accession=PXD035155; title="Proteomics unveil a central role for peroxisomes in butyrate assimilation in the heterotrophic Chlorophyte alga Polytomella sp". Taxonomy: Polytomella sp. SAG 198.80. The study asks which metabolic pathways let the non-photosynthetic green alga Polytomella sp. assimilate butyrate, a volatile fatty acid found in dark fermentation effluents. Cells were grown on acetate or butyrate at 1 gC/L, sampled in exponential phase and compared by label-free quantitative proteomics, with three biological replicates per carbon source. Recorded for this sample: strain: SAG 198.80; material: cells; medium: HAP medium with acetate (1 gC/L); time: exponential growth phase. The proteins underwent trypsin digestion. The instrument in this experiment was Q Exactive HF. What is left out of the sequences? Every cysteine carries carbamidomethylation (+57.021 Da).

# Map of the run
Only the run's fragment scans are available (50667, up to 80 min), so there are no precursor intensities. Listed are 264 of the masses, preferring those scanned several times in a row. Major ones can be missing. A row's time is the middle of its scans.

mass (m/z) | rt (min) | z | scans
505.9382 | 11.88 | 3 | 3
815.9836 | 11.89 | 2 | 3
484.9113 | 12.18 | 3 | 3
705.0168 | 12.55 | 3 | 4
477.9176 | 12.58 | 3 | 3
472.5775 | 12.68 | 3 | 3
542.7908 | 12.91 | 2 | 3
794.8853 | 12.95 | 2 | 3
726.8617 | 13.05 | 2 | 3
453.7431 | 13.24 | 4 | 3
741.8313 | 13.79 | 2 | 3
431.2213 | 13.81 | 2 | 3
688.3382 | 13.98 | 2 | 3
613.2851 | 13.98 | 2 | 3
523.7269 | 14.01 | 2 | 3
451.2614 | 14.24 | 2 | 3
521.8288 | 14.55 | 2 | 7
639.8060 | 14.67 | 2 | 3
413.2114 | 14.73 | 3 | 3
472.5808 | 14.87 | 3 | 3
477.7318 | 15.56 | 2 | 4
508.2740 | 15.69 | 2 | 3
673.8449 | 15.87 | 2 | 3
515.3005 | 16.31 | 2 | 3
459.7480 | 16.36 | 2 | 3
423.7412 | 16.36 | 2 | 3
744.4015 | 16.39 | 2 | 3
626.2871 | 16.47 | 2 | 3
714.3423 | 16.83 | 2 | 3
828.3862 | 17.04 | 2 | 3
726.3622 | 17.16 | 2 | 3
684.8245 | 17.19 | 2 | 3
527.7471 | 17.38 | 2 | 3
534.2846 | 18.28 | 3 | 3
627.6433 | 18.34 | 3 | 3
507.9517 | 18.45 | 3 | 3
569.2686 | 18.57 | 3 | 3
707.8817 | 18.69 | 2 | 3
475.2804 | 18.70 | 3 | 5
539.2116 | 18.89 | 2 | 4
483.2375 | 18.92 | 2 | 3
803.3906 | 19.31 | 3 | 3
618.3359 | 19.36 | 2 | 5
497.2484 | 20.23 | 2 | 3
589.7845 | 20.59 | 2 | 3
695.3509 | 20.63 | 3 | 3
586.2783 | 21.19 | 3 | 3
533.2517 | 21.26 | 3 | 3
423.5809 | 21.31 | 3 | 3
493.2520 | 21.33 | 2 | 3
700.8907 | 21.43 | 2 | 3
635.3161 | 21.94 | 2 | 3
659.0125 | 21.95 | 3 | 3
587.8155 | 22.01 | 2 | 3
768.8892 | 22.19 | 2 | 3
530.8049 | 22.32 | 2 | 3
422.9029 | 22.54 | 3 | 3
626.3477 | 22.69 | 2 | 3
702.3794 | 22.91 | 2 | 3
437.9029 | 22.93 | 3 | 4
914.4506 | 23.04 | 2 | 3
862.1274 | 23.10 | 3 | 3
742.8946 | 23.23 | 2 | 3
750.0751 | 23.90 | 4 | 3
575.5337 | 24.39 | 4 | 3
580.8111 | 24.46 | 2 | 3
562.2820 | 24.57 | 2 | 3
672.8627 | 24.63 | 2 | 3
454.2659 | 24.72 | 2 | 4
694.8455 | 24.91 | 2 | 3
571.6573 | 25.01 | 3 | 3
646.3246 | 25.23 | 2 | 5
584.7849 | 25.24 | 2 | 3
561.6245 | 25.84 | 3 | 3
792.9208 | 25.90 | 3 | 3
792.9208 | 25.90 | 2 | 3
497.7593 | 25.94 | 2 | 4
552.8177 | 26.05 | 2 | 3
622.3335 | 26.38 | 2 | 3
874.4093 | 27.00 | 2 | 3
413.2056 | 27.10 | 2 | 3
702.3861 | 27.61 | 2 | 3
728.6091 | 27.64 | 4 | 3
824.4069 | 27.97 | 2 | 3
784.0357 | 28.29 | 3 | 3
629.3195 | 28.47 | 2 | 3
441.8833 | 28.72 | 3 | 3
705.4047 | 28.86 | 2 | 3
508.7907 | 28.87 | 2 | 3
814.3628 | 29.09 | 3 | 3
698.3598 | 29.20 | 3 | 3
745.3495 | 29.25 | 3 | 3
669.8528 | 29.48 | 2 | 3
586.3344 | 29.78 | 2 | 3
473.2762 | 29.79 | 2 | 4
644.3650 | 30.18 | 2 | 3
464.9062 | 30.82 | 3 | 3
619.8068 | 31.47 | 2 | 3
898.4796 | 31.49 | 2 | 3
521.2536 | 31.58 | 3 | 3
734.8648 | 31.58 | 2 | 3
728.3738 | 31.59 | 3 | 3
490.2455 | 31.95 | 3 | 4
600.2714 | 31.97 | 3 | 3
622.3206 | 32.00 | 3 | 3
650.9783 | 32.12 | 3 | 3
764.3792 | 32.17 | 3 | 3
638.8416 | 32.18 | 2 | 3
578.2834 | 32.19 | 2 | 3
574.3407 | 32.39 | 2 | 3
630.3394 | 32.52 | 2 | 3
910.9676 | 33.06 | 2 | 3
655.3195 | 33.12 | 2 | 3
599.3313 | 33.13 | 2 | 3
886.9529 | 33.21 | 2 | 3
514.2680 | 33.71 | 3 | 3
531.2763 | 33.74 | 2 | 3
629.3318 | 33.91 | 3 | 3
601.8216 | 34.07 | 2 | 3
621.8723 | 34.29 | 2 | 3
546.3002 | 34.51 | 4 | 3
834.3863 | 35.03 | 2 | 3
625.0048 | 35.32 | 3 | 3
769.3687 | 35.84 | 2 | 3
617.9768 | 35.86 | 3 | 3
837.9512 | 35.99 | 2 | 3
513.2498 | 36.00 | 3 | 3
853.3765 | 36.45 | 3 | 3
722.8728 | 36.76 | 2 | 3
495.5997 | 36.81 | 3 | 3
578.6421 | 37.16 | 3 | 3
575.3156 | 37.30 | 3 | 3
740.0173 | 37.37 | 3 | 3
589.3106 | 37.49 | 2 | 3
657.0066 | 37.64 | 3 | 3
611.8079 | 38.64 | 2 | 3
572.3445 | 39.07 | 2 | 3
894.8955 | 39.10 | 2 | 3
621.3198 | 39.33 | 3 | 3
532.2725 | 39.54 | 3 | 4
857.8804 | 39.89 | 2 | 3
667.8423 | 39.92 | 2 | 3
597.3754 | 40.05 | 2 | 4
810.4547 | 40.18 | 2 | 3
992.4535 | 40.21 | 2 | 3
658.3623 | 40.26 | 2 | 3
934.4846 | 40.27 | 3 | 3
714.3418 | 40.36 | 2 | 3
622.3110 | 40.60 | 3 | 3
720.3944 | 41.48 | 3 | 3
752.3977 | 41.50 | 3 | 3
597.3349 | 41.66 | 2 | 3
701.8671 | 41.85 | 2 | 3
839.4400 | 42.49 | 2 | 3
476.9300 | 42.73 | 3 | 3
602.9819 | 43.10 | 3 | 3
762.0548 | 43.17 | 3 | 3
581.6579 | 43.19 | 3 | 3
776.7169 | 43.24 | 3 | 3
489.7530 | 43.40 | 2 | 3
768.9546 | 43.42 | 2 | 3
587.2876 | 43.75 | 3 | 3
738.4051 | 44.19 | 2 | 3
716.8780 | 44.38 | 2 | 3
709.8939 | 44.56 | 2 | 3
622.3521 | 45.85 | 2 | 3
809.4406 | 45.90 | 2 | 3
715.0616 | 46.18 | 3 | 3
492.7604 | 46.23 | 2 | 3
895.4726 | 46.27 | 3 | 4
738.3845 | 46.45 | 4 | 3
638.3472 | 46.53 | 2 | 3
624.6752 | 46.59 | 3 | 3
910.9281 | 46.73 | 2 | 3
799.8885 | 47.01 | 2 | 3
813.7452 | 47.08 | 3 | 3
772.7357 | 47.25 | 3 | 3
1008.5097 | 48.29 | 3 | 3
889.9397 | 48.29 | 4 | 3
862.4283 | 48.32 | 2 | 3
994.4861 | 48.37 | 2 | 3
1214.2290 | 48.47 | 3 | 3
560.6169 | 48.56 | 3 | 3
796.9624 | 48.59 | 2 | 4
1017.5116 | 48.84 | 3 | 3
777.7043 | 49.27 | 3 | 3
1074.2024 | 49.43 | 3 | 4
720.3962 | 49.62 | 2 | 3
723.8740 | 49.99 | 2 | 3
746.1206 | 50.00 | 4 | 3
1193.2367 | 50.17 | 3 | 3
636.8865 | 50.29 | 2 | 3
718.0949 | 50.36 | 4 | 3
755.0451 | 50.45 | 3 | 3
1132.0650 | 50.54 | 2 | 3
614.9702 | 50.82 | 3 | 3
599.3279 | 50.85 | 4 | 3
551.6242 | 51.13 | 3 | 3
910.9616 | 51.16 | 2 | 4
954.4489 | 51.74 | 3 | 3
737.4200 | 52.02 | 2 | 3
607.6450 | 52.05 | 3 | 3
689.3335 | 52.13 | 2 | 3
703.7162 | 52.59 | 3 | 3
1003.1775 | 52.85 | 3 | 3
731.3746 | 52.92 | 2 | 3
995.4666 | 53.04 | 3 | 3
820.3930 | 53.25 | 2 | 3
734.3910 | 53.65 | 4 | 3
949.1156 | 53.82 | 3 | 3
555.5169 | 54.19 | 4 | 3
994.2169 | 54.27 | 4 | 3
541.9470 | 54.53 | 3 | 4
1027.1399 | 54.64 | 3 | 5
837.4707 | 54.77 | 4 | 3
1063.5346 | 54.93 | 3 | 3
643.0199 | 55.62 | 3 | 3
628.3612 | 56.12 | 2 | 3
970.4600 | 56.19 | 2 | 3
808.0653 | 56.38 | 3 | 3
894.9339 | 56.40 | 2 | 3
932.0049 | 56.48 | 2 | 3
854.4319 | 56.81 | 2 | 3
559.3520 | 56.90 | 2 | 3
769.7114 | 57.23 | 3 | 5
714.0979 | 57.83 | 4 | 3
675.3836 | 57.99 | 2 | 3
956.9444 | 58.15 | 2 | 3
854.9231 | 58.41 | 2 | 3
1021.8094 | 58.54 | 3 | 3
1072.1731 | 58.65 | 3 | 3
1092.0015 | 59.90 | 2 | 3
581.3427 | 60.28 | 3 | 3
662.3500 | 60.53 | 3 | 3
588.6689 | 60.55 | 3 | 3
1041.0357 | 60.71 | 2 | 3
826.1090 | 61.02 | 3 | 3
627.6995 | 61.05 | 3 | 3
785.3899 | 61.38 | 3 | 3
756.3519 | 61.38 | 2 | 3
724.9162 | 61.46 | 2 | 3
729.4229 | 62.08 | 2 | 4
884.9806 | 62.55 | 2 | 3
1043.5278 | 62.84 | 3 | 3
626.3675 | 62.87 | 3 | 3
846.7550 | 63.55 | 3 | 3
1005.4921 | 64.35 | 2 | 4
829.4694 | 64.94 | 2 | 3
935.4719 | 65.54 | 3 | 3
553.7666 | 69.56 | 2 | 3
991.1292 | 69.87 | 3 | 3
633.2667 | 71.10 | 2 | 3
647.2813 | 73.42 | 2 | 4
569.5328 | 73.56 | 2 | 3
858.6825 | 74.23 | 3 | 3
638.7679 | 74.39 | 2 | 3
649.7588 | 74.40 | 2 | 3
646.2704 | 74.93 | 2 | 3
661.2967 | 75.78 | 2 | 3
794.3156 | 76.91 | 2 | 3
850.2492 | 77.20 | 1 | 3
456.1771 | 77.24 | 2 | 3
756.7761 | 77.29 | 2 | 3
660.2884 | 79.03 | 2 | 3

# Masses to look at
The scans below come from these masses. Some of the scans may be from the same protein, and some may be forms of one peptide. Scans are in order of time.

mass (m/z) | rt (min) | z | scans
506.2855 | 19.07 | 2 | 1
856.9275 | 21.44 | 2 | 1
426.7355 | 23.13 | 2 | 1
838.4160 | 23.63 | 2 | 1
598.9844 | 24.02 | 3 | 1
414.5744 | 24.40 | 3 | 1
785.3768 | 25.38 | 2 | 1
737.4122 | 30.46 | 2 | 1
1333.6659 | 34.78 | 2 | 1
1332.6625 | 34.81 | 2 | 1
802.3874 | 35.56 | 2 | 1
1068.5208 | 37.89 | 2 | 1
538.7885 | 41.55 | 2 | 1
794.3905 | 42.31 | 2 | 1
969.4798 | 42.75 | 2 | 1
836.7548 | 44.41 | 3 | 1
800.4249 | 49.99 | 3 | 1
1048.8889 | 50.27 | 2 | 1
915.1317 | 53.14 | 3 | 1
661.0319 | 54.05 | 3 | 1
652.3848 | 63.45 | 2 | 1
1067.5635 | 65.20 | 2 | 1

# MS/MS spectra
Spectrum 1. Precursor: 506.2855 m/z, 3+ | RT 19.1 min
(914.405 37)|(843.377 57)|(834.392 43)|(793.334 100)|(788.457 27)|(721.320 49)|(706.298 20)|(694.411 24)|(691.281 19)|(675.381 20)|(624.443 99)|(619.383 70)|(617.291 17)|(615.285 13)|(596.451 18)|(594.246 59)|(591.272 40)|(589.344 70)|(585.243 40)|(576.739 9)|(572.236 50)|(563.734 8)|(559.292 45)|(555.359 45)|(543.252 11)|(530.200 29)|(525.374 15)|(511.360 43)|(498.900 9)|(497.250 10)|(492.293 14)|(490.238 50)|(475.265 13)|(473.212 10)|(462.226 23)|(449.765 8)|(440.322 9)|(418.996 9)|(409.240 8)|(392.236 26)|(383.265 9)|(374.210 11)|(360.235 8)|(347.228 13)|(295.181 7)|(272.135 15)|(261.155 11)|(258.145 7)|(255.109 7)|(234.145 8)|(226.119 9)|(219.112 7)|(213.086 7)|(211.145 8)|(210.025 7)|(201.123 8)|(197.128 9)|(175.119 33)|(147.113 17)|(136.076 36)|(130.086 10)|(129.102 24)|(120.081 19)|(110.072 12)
Marked peaks: 147.11 (y1 +K), 261.16 (y2 +N), 462.23 (y4 +SN), 591.27 (y5 +E), 706.30 (y6 +D), 793.33 (y7 +S), 440.32 (b4), 511.36 (b5 +A), 624.44 (b6 +L), 129.10 (y1-H2O), 130.09 (y1-NH3), 596.45 (a6), 383.27 (internal LVVA)
ID: KLVVALVSDESNNK at M+1 (prob. 99%)
From: ER membrane protein complex subunit 1 (PPAR00522_LOCUS2345, A0A7S0YEE3, Polytomella parva)

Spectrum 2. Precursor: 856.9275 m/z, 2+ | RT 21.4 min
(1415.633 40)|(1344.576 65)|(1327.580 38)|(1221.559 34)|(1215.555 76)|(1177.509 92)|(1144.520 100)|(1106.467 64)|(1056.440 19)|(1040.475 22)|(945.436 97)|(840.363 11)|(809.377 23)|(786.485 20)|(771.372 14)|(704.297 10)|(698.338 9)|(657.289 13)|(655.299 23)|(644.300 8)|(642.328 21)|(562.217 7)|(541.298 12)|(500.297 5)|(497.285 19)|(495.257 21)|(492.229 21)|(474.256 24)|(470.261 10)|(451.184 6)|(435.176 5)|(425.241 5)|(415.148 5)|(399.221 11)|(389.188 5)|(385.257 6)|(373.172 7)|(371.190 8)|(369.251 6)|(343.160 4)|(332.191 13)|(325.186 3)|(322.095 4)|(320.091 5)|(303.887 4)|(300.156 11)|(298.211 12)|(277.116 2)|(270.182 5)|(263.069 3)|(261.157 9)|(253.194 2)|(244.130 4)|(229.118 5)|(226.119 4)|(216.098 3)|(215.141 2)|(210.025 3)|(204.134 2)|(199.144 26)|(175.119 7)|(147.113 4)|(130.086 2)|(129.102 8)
Marked peaks: 147.11 (y1 +K), 261.16 (y2 +N), 332.19 (y3 +A), 495.26 (y4 +Y), 642.33 (y5 +F), 771.37 (y6 +E), 945.44 (y8 +SS), 1144.52 (y10 +AQ), 1215.56 (y11 +A), 1415.63 (y13 +AE), 199.14 (b2 +VV), 298.21 (b3 +V), 369.25 (b4 +A), 129.10 (y1-H2O), 130.09 (y1-NH3), 244.13 (y2-NH3), 1327.58 (y12-NH3), 216.10 (internal QS), 270.18 (internal VVA), 277.12 (internal EF), 300.16 (internal VAE), 343.16 (internal AEAA), 371.19 (internal VAEA), 399.22 (internal VVAE), 451.18 (internal SSEF)
ID: VVVAEAAQSSEFYANK (prob. 99%)
From: C-CAP/cofactor C-like domain-containing protein (PPAR00522_LOCUS22022, A0A7S0VUA1, Polytomella parva)

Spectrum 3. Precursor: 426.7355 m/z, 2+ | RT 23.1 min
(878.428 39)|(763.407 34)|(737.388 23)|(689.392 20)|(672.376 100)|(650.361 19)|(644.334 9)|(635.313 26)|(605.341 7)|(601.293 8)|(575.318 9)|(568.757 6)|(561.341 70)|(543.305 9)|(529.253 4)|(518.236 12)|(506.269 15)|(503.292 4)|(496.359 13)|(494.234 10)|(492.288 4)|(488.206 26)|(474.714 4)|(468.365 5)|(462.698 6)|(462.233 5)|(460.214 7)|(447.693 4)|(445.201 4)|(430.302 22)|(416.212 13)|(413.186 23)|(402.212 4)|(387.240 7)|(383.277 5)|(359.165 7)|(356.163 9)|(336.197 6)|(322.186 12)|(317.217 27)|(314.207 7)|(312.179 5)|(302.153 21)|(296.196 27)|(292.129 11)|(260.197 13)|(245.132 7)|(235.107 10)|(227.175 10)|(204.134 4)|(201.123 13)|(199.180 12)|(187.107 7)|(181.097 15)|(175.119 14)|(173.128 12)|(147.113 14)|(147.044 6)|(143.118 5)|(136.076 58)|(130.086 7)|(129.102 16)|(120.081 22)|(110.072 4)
Marked peaks: 147.11 (y1 +K), 260.20 (y2 +L), 317.22 (y3 +G), 430.30 (y4 +L), 561.34 (y5 +M), 292.13 (b2 +YQ), 129.10 (y1-H2O), 130.09 (y1-NH3), 672.38 (y6-NH3), 302.15 (internal MLG), 136.08 (Imm-Y)
ID: YQMLGLK (prob. 99%)
From: ER membrane protein complex subunit 1 (PPAR00522_LOCUS2345, A0A7S0YEE3, Polytomella parva)

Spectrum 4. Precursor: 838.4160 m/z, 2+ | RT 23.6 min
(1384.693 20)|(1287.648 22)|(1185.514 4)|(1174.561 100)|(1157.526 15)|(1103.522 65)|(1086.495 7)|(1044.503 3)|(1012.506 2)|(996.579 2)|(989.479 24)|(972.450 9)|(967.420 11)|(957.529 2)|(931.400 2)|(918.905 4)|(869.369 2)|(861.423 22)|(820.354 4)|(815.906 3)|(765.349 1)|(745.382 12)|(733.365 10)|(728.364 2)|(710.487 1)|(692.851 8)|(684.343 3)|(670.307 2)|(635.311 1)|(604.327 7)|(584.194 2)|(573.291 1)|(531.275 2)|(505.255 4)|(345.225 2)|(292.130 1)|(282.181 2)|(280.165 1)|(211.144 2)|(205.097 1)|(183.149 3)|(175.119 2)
Marked peaks: 175.12 (y1 +R), 345.23 (y3 +GI), 505.26 (y4 +C), 604.33 (y5 +V), 733.37 (y6 +E), 861.42 (y7 +Q), 989.48 (y8 +Q), 1103.52 (y9 +N), 1174.56 (y10 +A), 1287.65 (y11 +I), 1384.69 (y12 +P), 692.85 (y12^2), 205.10 (b2 +FG), 292.13 (b3 +S), 972.45 (y8-NH3), 1086.50 (y9-NH3), 1157.53 (y10-NH3), 684.34 (y12-NH3^2), 183.15 (internal PI-CO), 211.14 (internal PI), 282.18 (internal PIA)
ID: FGSPIANQQEVCGIR (prob. 99%)
From: MIR domain-containing protein (PPAR00522_LOCUS15256, A0A7S0YPH1, Polytomella parva)

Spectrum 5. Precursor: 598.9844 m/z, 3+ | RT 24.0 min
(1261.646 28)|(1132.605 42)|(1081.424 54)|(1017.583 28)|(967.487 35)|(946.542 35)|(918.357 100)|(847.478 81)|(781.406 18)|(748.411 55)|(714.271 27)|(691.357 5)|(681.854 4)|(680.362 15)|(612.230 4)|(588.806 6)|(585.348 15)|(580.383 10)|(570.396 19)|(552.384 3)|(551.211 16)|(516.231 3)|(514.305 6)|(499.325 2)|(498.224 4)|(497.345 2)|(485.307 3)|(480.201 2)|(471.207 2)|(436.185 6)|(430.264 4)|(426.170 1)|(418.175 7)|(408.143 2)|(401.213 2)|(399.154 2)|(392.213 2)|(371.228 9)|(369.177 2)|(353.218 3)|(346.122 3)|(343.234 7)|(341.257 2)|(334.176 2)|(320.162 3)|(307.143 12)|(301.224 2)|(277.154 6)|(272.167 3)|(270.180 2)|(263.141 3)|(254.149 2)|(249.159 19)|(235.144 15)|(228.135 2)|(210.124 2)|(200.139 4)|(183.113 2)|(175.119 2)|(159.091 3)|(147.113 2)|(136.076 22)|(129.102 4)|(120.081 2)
Marked peaks: 175.12 (y1 +R), 272.17 (y2 +P), 514.31 (y4 +NK), 585.35 (y5 +A), 748.41 (y6 +Y), 847.48 (y7 +V), 946.54 (y8 +V), 1017.58 (y9 +A), 1132.61 (y10 +D), 1261.65 (y11 +E), 681.85 (y12^2 +T), 263.14 (b2 +YV), 320.16 (b3 +G), 235.14 (a2), 270.18 (internal VGL), 346.12 (internal TED), 371.23 (internal VGLT), 136.08 (Imm-Y)
ID: YVGLTEDAVVYANKPR (prob. 99%)
From: ER membrane protein complex subunit 1 (PPAR00522_LOCUS2345, A0A7S0YEE3, Polytomella parva)
Looks chimeric with: IYGFYDECK (2+, m/z 597.76): 147.11 (y1), 277.15 (b2), 307.14 (y2), 334.18 (b3), 436.19 (y3), 551.21 (y4), 714.27 (y5), 1081.42 (y8)

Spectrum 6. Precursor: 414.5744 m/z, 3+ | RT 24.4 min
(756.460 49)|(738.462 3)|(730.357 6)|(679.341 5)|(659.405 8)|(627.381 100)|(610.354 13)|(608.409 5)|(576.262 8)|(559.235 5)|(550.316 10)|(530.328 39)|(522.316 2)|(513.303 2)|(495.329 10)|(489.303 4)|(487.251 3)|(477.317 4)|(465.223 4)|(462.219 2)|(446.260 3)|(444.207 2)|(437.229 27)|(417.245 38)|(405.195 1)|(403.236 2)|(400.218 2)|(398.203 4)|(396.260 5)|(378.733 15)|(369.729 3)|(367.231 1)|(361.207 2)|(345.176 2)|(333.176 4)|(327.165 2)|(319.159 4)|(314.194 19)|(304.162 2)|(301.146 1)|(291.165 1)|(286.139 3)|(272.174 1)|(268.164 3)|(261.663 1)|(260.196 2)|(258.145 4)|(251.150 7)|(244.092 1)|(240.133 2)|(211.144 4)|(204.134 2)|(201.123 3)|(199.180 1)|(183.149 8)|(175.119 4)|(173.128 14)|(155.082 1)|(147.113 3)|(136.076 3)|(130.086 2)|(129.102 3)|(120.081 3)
Marked peaks: no assignments
ID: no reliable match

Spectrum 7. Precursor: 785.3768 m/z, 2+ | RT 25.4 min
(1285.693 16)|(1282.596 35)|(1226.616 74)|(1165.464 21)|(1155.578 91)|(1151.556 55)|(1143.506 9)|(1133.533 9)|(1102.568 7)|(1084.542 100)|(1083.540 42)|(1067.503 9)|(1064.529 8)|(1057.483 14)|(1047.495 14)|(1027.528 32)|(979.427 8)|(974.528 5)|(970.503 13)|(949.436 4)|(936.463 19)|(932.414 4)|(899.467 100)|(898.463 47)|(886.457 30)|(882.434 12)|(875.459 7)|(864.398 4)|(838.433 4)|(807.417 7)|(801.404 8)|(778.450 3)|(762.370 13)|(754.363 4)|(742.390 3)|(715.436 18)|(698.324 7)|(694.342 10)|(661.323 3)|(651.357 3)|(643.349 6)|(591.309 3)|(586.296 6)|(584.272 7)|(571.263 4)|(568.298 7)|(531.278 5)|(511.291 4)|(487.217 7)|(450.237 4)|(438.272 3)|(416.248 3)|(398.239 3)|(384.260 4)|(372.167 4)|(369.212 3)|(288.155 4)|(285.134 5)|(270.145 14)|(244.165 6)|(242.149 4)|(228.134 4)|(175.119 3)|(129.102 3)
Marked peaks: 244.17 (y2 +PK), 416.25 (y4 +AT), 531.28 (y5 +D), 694.34 (y6 +Y), 807.42 (y7 +L), 936.46 (y8 +E), 1064.53 (y9 +Q), 1151.56 (y10 +S), 1282.60 (y11 +M), 288.16 (b3 +STV), 129.10 (y1-H2O), 398.24 (y4-H2O), 1047.50 (y9-NH3), 1133.53 (y10-H2O), 270.15 (b3-H2O)
ID: STVMSQELYDATPK (prob. 99%)
From: ER membrane protein complex subunit 1 (PPAR00522_LOCUS2345, A0A7S0YEE3, Polytomella parva)

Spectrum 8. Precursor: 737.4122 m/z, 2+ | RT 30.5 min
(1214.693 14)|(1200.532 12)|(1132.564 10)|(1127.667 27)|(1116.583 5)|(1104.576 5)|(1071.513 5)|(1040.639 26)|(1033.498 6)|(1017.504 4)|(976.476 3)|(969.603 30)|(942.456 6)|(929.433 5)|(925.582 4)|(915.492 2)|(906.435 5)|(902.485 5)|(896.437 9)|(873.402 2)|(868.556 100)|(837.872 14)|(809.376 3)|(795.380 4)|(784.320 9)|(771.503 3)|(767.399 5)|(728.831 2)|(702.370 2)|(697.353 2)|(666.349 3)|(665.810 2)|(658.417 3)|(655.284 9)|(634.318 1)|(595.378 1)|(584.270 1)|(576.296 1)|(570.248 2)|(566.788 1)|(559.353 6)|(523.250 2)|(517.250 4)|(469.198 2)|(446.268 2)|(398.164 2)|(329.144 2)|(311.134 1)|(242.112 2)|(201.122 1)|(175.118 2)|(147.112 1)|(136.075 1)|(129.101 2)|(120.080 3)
Marked peaks: 175.12 (y1 +R), 446.27 (y4 +TAV), 559.35 (y5 +L), 658.42 (y6 +V), 771.50 (y7 +L), 868.56 (y8 +P), 969.60 (y9 +T), 1040.64 (y10 +A), 1127.67 (y11 +S), 1214.69 (y12 +S), 242.11 (b3-H2O), 329.14 (b4-H2O), 595.38 (internal PLVLTA)
ID: ASTSSATPLVLTAVR (prob. 99%)
From: ER membrane protein complex subunit 1 (PPAR00522_LOCUS2345, A0A7S0YEE3, Polytomella parva)

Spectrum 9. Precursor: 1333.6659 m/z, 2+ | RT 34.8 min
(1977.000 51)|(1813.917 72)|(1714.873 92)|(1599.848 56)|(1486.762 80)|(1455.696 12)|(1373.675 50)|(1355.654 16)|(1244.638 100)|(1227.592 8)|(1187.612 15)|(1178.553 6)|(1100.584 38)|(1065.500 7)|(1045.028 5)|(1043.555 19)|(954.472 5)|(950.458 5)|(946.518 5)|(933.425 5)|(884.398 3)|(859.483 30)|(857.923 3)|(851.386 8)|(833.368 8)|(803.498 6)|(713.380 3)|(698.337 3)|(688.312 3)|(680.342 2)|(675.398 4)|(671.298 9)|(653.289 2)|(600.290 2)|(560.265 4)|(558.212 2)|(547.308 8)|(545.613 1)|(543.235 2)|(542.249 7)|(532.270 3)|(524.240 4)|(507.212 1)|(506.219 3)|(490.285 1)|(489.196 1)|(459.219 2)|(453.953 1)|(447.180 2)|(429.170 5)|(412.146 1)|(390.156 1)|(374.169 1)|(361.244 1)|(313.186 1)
Marked peaks: 361.24 (y3 +TIK), 490.29 (y4 +E), 547.31 (y5 +G), 675.40 (y6 +K), 859.48 (y8 +PS), 946.52 (y9 +S), 1043.56 (y10 +P), 1100.58 (y11 +G), 1187.61 (y12 +S), 1244.64 (y13 +G), 1373.68 (y14 +E), 1486.76 (y15 +L), 1599.85 (y16 +I), 1714.87 (y17 +D), 1813.92 (y18 +V), 1977.00 (y19 +Y), 390.16 (b4), 447.18 (b5 +G), 560.27 (b6 +I), 688.31 (b7 +Q), 851.39 (b8 +Y), 950.46 (b9 +V), 1178.55 (b11 +DI), 1227.59 (y13-NH3), 1355.65 (y14-H2O), 429.17 (b5-H2O), 542.25 (b6-H2O), 543.24 (b6-NH3), 671.30 (b7-NH3), 833.37 (b8-H2O), 933.43 (b9-NH3), 532.27 (a6), 313.19 (internal PSK), 506.22 (internal QYVD), 600.29 (internal PSKGET)
ID: TSNSGIQYVDILEGSGPSPSKGETIK at M+2 (prob. 99%)
From: peptidylprolyl isomerase (PPAR00522_LOCUS13563, A0A7S0YIP7, Polytomella parva)

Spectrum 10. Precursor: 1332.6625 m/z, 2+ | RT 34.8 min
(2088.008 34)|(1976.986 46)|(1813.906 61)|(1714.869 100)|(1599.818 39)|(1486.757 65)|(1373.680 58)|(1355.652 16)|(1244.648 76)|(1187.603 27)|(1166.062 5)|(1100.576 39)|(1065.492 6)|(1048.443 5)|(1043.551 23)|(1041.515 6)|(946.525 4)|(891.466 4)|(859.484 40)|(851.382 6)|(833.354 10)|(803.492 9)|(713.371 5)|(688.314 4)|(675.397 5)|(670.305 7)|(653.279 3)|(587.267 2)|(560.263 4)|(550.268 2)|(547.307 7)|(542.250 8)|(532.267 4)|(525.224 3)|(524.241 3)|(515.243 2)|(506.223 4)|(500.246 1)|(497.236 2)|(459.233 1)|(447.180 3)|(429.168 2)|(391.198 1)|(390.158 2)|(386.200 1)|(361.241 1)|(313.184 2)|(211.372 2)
Marked peaks: 361.24 (y3 +TIK), 547.31 (y5 +GE), 675.40 (y6 +K), 859.48 (y8 +PS), 946.53 (y9 +S), 1043.55 (y10 +P), 1100.58 (y11 +G), 1187.60 (y12 +S), 1244.65 (y13 +G), 1373.68 (y14 +E), 1486.76 (y15 +L), 1599.82 (y16 +I), 1714.87 (y17 +D), 1813.91 (y18 +V), 1976.99 (y19 +Y), 390.16 (b4), 447.18 (b5 +G), 560.26 (b6 +I), 688.31 (b7 +Q), 851.38 (b8 +Y), 1065.49 (b10 +VD), 1355.65 (y14-H2O), 2088.01 (y20-NH3), 429.17 (b5-H2O), 542.25 (b6-H2O), 670.31 (b7-H2O), 1048.44 (b10-NH3), 532.27 (a6), 313.18 (internal PSK), 386.20 (internal SGIQ), 506.22 (internal QYVD)
ID: TSNSGIQYVDILEGSGPSPSKGETIK (prob. 99%)
From: peptidylprolyl isomerase (PPAR00522_LOCUS13563, A0A7S0YIP7, Polytomella parva)

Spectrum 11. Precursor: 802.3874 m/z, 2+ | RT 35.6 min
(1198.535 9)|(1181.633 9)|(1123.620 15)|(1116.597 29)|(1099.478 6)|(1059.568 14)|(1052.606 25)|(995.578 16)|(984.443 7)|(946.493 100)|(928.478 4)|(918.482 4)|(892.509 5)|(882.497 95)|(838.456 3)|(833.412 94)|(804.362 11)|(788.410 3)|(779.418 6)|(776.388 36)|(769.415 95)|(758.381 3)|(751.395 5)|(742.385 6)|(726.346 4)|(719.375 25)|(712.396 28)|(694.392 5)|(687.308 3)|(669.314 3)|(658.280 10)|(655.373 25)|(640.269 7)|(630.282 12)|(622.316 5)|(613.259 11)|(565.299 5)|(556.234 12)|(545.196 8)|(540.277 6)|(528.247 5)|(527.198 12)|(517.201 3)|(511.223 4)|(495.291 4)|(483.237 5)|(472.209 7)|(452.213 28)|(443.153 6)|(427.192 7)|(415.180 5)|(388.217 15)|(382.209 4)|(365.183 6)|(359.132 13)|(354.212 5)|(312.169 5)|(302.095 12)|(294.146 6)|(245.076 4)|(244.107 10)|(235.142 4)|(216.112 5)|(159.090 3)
Marked peaks: 294.15 (y2 +M(ox)K), 365.18 (y3 +A), 452.21 (y4 +S), 565.30 (y5 +I), 622.32 (y6 +G), 719.38 (y7 +P), 776.39 (y8 +G), 833.41 (y9 +G), 946.49 (y10 +L), 1059.57 (y11 +I), 1116.60 (y12 +G), 244.11 (b2 +GW), 359.13 (b3 +D), 545.20 (b5 +EG), 658.28 (b6 +I), 388.22 (y4-CH4SO), 655.37 (y7-CH4SO), 712.40 (y8-CH4SO), 758.38 (y8-H2O), 769.42 (y9-CH4SO), 882.50 (y10-CH4SO), 928.48 (y10-H2O), 995.58 (y11-CH4SO), 1052.61 (y12-CH4SO), 640.27 (b6-H2O), 216.11 (a2), 517.20 (a5), 630.28 (a6), 245.08 (internal DE), 302.10 (internal DEG), 415.18 (internal DEGI), 159.09 (Imm-W)
ID: GWDEGILGGPGISAM(ox)K (prob. 99%)
From: peptidylprolyl isomerase (PPAR00522_LOCUS13563, A0A7S0YIP7, Polytomella parva)

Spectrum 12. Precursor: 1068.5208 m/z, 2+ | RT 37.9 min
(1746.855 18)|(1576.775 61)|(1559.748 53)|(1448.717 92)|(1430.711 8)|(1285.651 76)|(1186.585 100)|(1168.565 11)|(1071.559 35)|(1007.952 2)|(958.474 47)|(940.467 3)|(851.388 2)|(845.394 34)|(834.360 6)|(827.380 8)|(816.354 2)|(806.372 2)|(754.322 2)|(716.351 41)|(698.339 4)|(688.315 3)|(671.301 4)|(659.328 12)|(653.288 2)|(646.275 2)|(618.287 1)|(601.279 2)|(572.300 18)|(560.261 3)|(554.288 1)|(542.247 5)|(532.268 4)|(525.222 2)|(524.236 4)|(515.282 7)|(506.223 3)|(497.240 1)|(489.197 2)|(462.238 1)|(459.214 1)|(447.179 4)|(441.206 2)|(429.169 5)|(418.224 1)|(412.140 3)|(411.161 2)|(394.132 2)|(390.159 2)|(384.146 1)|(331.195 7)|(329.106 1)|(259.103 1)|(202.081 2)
Compared with scan 10, this peptide measures about 528.28 Da lighter. Recurring here: scan 10's b4, b5, b6, b7 and b8. Moved by the same mass: scan 10's y8 to 331.20 (y3 here), y11 to 572.30 (y6 here), y12 to 659.33 (y7 here), y13 to 716.35 (y8 here), y14 to 845.39 (y9 here).
Marked peaks: 331.20 (y3 +PSK), 418.22 (y4 +S), 515.28 (y5 +P), 572.30 (y6 +G), 659.33 (y7 +S), 716.35 (y8 +G), 845.39 (y9 +E), 958.47 (y10 +L), 1071.56 (y11 +I), 1186.59 (y12 +D), 1285.65 (y13 +V), 1448.72 (y14 +Y), 1576.78 (y15 +Q), 390.16 (b4), 447.18 (b5 +G), 560.26 (b6 +I), 688.32 (b7 +Q), 851.39 (b8 +Y), 554.29 (y6-H2O), 698.34 (y8-H2O), 827.38 (y9-H2O), 940.47 (y10-H2O), 1168.57 (y12-H2O), 1430.71 (y14-H2O), 1559.75 (y15-NH3), 429.17 (b5-H2O), 542.25 (b6-H2O), 671.30 (b7-NH3), 834.36 (b8-NH3), 532.27 (a6), 202.08 (internal SN), 259.10 (internal NSG), 506.22 (internal QYVD)
ID: TSNSGIQYVDILEGSGPSPSK (prob. 99%)
From: peptidylprolyl isomerase (PPAR00522_LOCUS13563, A0A7S0YIP7, Polytomella parva)

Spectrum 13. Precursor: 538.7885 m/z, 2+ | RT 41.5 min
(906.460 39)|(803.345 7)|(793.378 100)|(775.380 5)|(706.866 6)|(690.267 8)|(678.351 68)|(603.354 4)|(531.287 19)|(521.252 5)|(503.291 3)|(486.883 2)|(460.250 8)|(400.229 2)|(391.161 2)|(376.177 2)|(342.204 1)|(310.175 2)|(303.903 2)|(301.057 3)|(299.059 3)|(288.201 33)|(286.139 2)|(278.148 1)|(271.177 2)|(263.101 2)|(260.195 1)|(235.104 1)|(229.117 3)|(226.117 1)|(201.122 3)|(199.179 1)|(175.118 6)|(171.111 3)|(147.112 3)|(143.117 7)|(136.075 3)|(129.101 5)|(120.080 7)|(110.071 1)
Marked peaks: 175.12 (y1 +R), 288.20 (y2 +L), 460.25 (y4 +GD), 531.29 (y5 +A), 678.35 (y6 +F), 793.38 (y7 +D), 906.46 (y8 +I), 171.11 (b2 +GL), 271.18 (y2-NH3), 143.12 (a2), 201.12 (internal ID-CO), 229.12 (internal ID), 235.10 (internal DF-CO), 263.10 (internal DF), 286.14 (internal GDL), 391.16 (internal DFAG), 120.08 (Imm-F)
ID: GLIDFAGDLR (prob. 99%)
From: Uncharacterized protein (PPAR00522_LOCUS11487, A0A7S0UXZ6, Polytomella parva)

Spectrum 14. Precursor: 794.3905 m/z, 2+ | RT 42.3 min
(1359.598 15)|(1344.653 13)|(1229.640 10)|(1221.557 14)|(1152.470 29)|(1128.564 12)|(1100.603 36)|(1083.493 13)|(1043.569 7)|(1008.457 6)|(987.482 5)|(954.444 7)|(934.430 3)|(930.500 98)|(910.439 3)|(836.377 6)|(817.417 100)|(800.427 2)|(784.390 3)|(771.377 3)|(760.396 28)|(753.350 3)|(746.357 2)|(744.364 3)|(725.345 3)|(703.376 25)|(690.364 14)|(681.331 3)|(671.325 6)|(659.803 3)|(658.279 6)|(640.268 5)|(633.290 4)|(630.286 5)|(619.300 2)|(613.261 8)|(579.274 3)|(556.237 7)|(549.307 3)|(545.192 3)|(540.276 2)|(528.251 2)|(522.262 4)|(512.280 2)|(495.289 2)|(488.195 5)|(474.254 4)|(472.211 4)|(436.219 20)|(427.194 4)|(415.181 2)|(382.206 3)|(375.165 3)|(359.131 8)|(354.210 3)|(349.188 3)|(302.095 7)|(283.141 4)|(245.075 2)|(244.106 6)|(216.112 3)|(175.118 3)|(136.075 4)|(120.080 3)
Against scan 11, the neutral mass is about 15.99 Da lighter. Shared peaks include scan 11's b2, b3, b5 and b6. Moved by the same mass: that scan's y3 to 349.19, y4 to 436.22, y5 to 549.31, y7 to 703.38, y8 to 760.40.
Marked peaks: 349.19 (y3 +AMK), 436.22 (y4 +S), 549.31 (y5 +I), 703.38 (y7 +PG), 760.40 (y8 +G), 817.42 (y9 +G), 930.50 (y10 +L), 1100.60 (y12 +GI), 1229.64 (y13 +E), 244.11 (b2 +GW), 359.13 (b3 +D), 545.19 (b5 +EG), 658.28 (b6 +I), 640.27 (b6-H2O), 753.35 (b7-H2O), 216.11 (a2), 630.29 (a6), 245.08 (internal DE), 302.10 (internal DEG), 415.18 (internal DEGI)
ID: GWDEGILGGPGISAMK (prob. 99%)
From: peptidylprolyl isomerase (PPAR00522_LOCUS13563, A0A7S0YIP7, Polytomella parva)
Looks chimeric with: ARFEELCMDLFR (2+, m/z 793.87): 175.12 (y1), 633.29 (b5), 681.33 (y5), 954.44 (y7), 1083.49 (y8), 1152.47 (b9), 1359.60 (y10)

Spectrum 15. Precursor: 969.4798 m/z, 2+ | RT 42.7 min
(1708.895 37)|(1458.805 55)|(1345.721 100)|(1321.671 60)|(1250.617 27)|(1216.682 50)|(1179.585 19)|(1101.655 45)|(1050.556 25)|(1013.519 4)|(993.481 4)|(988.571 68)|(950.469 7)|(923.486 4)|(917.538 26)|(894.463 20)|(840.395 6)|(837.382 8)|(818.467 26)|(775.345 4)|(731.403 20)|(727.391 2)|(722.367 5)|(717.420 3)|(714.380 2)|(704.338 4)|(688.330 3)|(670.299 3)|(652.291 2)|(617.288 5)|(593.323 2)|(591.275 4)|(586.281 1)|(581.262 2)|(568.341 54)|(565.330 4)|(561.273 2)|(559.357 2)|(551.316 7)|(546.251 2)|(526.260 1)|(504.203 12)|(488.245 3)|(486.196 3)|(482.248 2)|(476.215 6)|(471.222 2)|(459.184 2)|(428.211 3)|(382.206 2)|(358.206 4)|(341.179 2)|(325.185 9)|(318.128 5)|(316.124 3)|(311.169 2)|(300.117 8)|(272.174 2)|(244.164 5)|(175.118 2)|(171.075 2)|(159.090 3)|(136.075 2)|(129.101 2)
Marked peaks: 244.16 (y2 +PK), 358.21 (y3 +N), 568.34 (y5 +PL), 731.40 (y6 +Y), 894.46 (y7 +Y), 1050.56 (y9 +GV), 1179.59 (y10 +E), 1321.67 (y12 +AA), 318.13 (b3 +STE), 504.20 (b4 +W), 617.29 (b5 +I), 688.33 (b6 +A), 129.10 (y1-H2O), 341.18 (y3-NH3), 551.32 (y5-NH3), 714.38 (y6-NH3), 171.08 (b2-H2O), 300.12 (b3-H2O), 486.20 (b4-H2O), 325.19 (internal PLN), 488.25 (internal YPLN), 136.08 (Imm-Y), 159.09 (Imm-W)
ID: STEWIAAEGVYYPLNPK (prob. 99%)
From: MIR domain-containing protein (PPAR00522_LOCUS15256, A0A7S0YPH1, Polytomella parva)
Looks chimeric with: KTSYLEDIAVTTGATLVR (2+, m/z 969.53): 175.12 (y1), 593.32 (b5), 717.42 (y7), 722.37 (b6), 818.47 (y8), 917.54 (y9), 950.47 (b8), 988.57 (y10), 1101.66 (y11), 1216.68 (y12), 1345.72 (y13), 1458.81 (y14), 1708.90 (y16)

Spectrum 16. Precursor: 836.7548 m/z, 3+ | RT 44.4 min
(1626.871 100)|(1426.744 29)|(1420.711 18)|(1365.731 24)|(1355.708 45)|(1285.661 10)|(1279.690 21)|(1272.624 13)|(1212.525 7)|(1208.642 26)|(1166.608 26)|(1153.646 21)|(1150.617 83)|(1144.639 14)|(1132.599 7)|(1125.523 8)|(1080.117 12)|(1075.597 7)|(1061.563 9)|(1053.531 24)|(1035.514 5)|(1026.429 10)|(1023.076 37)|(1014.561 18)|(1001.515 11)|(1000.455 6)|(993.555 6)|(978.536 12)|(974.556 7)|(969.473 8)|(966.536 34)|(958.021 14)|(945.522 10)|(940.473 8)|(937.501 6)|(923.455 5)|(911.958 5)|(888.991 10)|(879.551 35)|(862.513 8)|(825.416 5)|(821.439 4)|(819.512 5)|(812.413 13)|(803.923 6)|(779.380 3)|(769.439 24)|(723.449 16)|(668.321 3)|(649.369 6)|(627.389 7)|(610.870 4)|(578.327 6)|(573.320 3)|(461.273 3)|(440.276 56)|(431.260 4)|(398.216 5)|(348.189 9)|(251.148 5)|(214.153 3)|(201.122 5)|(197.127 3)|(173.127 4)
Marked peaks: 431.26 (y4), 578.33 (y5 +F), 649.37 (y6 +A), 812.41 (y7 +Y), 940.47 (y8 +Q), 1150.62 (y10 +PL), 1365.73 (y12 +SK), 911.96 (y16^2), 969.47 (y17^2 +D), 923.46 (y8-NH3), 668.32 (b6-H2O), 1026.43 (b9-H2O), 1125.52 (b10-H2O), 1212.53 (b11-H2O), 214.15 (a2)
ID: QLESIDNEDVSKPLQYAFGNLK (prob. 90%)
From: ER membrane protein complex subunit 1 (PPAR00522_LOCUS2345, A0A7S0YEE3, Polytomella parva)

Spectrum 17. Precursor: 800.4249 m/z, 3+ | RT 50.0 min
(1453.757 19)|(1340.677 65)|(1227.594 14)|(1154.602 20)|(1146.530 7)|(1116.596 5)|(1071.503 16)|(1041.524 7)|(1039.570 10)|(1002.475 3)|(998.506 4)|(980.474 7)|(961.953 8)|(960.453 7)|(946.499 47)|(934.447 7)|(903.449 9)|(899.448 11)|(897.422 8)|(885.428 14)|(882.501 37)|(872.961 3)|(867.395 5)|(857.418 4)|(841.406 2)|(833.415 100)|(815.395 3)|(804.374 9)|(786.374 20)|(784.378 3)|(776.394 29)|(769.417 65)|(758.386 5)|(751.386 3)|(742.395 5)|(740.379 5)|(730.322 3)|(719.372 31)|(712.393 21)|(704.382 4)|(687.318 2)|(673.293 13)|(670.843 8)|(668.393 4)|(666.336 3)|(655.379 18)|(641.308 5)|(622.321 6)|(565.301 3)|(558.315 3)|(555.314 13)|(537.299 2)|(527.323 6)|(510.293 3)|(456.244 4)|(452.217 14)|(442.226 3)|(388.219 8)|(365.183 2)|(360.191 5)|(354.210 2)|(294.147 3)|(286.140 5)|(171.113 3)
Relative to scan 11, this peptide measures about 795.49 Da heavier. Recurring here: scan 11's y4, y5, y6, y7, y8, y9, y10 and y12. Shifted by that mass: that scan's b3 to 1154.60 (b11 here), b5 to 1340.68 (b13 here), b6 to 1453.76 (b14 here).
Marked peaks: 294.15 (y2 +M(ox)K), 365.18 (y3 +A), 452.22 (y4 +S), 565.30 (y5 +I), 622.32 (y6 +G), 719.37 (y7 +P), 360.19 (y7^2), 776.39 (y8 +G), 833.42 (y9 +G), 946.50 (y10 +L), 1116.60 (y12 +GI), 171.11 (b2 +IG), 456.24 (b5 +VGE), 555.31 (b6 +V), 668.39 (b7 +I), 1154.60 (b11), 1340.68 (b13 +EG), 670.84 (b13^2), 1453.76 (b14 +I), 388.22 (y4-CH4SO), 655.38 (y7-CH4SO), 712.39 (y8-CH4SO), 758.39 (y8-H2O), 769.42 (y9-CH4SO), 815.40 (y9-H2O), 882.50 (y10-CH4SO), 537.30 (b6-H2O), 286.14 (internal VGE)
ID: IGVGEVIKGWDEGILGGPGISAM(ox)K (prob. 99%)
From: peptidylprolyl isomerase (PPAR00522_LOCUS13563, A0A7S0YIP7, Polytomella parva)

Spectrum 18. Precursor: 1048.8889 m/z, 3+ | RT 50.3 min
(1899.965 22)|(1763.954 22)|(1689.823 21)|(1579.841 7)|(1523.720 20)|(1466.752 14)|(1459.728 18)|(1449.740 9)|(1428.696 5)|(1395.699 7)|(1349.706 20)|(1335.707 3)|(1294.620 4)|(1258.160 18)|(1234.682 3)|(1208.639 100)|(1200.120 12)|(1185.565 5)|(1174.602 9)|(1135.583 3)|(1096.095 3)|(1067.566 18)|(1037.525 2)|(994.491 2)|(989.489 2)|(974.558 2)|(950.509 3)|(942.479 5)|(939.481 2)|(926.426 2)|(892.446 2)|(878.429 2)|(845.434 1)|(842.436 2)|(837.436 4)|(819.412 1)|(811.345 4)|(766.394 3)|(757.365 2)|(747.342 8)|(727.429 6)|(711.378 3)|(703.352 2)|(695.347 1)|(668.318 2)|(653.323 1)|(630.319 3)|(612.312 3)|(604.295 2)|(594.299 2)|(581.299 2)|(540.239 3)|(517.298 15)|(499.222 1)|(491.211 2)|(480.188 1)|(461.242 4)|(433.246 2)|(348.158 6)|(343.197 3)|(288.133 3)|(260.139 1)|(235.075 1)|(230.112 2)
Marked peaks: 517.30 (y5), 727.43 (y7 +PI), 1067.57 (y10 +PNE), 1395.70 (y13 +GRD), 1466.75 (y14 +A), 1579.84 (y15 +L), 1763.95 (y17 +LA), 974.56 (y19^2 +AI), 1208.64 (y23^2), 288.13 (b2 +TW), 630.32 (b5 +TQL), 1258.16 (b23^2), 1449.74 (y14-NH3), 1200.12 (y23-NH3^2), 499.22 (b4-H2O), 612.31 (b5-H2O), 711.38 (b6-H2O), 260.14 (a2), 230.11 (internal TQ), 343.20 (internal TQL), 540.24 (internal PENQA), 653.32 (internal PENQAI)
ID: TWTQLVPENQAILALAGRDPNEPIPSSVK (prob. 90%)
From: ER membrane protein complex subunit 1 (PPAR00522_LOCUS2345, A0A7S0YEE3, Polytomella parva)

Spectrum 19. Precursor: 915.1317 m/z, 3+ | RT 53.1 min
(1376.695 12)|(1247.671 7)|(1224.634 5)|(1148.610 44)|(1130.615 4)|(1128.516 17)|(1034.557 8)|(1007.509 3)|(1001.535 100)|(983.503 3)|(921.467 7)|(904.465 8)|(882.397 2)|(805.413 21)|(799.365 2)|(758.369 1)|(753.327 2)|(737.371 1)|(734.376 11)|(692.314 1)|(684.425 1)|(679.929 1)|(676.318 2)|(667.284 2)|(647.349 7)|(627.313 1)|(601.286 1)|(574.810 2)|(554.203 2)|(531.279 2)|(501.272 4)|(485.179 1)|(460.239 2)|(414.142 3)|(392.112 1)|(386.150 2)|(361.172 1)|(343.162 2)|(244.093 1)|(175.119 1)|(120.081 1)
Marked peaks: 175.12 (y1 +R), 647.35 (y7), 734.38 (y8 +S), 805.41 (y9 +A), 1001.54 (y11 +PV), 501.27 (y11^2), 1148.61 (y12 +F), 574.81 (y12^2), 1247.67 (y13 +V), 1376.70 (y14 +E), 361.17 (b4), 460.24 (b5 +V), 531.28 (b6 +A), 1130.62 (y12-H2O), 244.09 (b3-H2O), 343.16 (b4-H2O), 676.32 (b7-H2O), 120.08 (Imm-F)
ID: SSSVVAYESGSSLLEVFPVASGAASVSR (prob. 90%)
From: ER membrane protein complex subunit 1 (PPAR00522_LOCUS2345, A0A7S0YEE3, Polytomella parva)

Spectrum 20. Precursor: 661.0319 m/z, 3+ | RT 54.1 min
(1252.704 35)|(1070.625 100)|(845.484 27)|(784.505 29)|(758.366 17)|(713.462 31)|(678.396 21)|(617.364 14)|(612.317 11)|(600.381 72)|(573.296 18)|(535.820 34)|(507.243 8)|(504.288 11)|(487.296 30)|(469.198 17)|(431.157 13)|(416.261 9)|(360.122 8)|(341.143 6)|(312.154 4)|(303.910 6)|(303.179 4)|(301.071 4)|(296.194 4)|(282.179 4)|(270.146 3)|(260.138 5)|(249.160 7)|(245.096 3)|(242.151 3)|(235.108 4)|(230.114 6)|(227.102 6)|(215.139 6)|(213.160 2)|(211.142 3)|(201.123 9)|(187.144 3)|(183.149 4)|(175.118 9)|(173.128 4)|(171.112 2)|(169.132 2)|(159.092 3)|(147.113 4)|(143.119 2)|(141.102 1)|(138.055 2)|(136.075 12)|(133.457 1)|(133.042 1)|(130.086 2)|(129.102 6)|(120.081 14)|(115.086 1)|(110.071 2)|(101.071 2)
Against scan 18, the neutral mass is about 1163.57 Da lighter. Shifted by that mass: scan 18's y14 to 303.18 (y3 here), y15 to 416.26 (y4 here), y17 to 600.38 (y6 here).
Marked peaks: 175.12 (y1 +R), 303.18 (y3 +AG), 416.26 (y4 +L), 487.30 (y5 +A), 600.38 (y6 +L), 713.46 (y7 +I), 784.51 (y8 +A), 1252.70 (y12), 612.32 (b5-H2O), 260.14 (a2), 242.15 (internal LAG), 341.14 (internal PEN), 101.07 (Imm-Q), 159.09 (Imm-W)
ID: TWTQLVPENQAILALAGR (prob. 90%)
From: ER membrane protein complex subunit 1 (PPAR00522_LOCUS2345, A0A7S0YEE3, Polytomella parva)

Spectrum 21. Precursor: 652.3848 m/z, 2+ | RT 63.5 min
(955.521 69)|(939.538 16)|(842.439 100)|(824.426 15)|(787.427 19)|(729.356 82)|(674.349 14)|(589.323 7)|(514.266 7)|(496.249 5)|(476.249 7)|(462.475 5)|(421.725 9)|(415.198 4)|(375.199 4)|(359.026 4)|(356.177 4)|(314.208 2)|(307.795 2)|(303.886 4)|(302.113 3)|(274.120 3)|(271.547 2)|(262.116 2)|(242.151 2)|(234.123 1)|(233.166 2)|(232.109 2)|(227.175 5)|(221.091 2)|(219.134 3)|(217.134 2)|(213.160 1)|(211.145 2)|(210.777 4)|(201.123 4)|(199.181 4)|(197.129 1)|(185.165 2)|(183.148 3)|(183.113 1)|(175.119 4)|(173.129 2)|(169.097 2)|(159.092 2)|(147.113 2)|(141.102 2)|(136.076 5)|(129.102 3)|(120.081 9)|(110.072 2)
Marked peaks: no assignments
ID: no reliable match

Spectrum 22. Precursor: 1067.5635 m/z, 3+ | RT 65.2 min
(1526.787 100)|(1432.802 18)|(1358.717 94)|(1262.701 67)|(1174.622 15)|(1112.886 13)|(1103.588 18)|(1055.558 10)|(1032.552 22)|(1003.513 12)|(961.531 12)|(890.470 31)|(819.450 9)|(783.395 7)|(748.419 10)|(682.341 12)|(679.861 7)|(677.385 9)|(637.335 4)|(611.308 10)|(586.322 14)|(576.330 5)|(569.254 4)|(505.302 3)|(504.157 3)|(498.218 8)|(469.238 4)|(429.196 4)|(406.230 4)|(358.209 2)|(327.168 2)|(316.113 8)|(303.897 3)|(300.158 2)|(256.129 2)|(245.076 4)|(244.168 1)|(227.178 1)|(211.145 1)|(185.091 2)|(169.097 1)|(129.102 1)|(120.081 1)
Marked peaks: 406.23 (y4), 505.30 (y5 +V), 576.33 (y6 +A), 677.39 (y7 +T), 748.42 (y8 +A), 819.45 (y9 +A), 961.53 (y11 +AA), 1032.55 (y12 +A), 1103.59 (y13 +A), 1174.62 (y14 +A), 1358.72 (y16 +PS), 679.86 (y16^2), 1526.79 (y18 +PA), 245.08 (b2 +DE), 316.11 (b3 +A), 429.20 (b4 +L), 129.10 (y1-H2O), 1055.56 (y23-H2O^2), 569.25 (b6-H2O), 682.34 (b7-H2O), 783.40 (b8-H2O), 169.10 (internal PA), 185.09 (internal SP), 211.15 (internal PL), 256.13 (internal APS), 327.17 (internal APSA), 358.21 (internal PLF), 469.24 (internal PSAAAA), 586.32 (internal PLFLD), 120.08 (Imm-F)
ID: DEALASITSSPLFLDLPAPSAAAAAAATAVSATK at M+1 (prob. 90%)
From: ER membrane protein complex subunit 1 (PPAR00522_LOCUS2345, A0A7S0YEE3, Polytomella parva)

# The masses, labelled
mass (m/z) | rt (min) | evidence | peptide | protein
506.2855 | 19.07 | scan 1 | KLVVALVSDESNNK at M+1 | ER membrane protein complex subunit 1 (A0A7S0YEE3)
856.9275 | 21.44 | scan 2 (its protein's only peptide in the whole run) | VVVAEAAQSSEFYANK | C-CAP/cofactor C-like domain-containing protein (A0A7S0VUA1) (rests on one peptide)
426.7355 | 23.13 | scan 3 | YQMLGLK | ER membrane protein complex subunit 1 (A0A7S0YEE3)
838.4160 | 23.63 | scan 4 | FGSPIANQQEVCGIR | MIR domain-containing protein (A0A7S0YPH1)
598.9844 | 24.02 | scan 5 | YVGLTEDAVVYANKPR | ER membrane protein complex subunit 1 (A0A7S0YEE3)
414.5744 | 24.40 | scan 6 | unlabelled | -
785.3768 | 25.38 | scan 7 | STVMSQELYDATPK | ER membrane protein complex subunit 1 (A0A7S0YEE3)
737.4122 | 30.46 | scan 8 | ASTSSATPLVLTAVR | ER membrane protein complex subunit 1 (A0A7S0YEE3)
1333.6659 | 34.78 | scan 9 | TSNSGIQYVDILEGSGPSPSKGETIK at M+2 | peptidylprolyl isomerase (A0A7S0YIP7)
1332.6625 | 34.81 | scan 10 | TSNSGIQYVDILEGSGPSPSKGETIK | peptidylprolyl isomerase (A0A7S0YIP7)
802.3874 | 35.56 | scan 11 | GWDEGILGGPGISAM(ox)K | peptidylprolyl isomerase (A0A7S0YIP7)
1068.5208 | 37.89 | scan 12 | TSNSGIQYVDILEGSGPSPSK | peptidylprolyl isomerase (A0A7S0YIP7)
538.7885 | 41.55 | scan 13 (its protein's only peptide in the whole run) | GLIDFAGDLR | Uncharacterized protein (A0A7S0UXZ6) (rests on one peptide)
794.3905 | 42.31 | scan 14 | GWDEGILGGPGISAMK | peptidylprolyl isomerase (A0A7S0YIP7)
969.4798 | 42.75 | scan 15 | STEWIAAEGVYYPLNPK | MIR domain-containing protein (A0A7S0YPH1)
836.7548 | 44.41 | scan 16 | QLESIDNEDVSKPLQYAFGNLK | ER membrane protein complex subunit 1 (A0A7S0YEE3)
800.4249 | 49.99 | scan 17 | IGVGEVIKGWDEGILGGPGISAM(ox)K | peptidylprolyl isomerase (A0A7S0YIP7)
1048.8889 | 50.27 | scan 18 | TWTQLVPENQAILALAGRDPNEPIPSSVK | ER membrane protein complex subunit 1 (A0A7S0YEE3)
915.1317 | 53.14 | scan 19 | SSSVVAYESGSSLLEVFPVASGAASVSR | ER membrane protein complex subunit 1 (A0A7S0YEE3)
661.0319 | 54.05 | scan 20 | TWTQLVPENQAILALAGR | ER membrane protein complex subunit 1 (A0A7S0YEE3)
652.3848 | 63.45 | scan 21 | unlabelled | -
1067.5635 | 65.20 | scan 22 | DEALASITSSPLFLDLPAPSAAAAAAATAVSATK at M+1 | ER membrane protein complex subunit 1 (A0A7S0YEE3)

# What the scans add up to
- Scans 1, 3, 5, 7, 8, 16, 18, 19, 20 and 22: 10 peptides of ER membrane protein complex subunit 1 (PPAR00522_LOCUS2345, A0A7S0YEE3, Polytomella parva). These scans cover residues 33-48, 153-202, 422-455, 464-470, 506-519, 717-760 and 846-859 of its 1042 residues.
- Scans 4 and 15: 2 peptides of MIR domain-containing protein (PPAR00522_LOCUS15256, A0A7S0YPH1, Polytomella parva). These scans cover residues 170-184 and 189-205 of its 220 residues.
- Scans 9, 10, 11, 12, 14 and 17: 4 peptides of peptidylprolyl isomerase (PPAR00522_LOCUS13563, A0A7S0YIP7, Polytomella parva). These scans cover residues 48-73 and 100-123 of its 162 residues.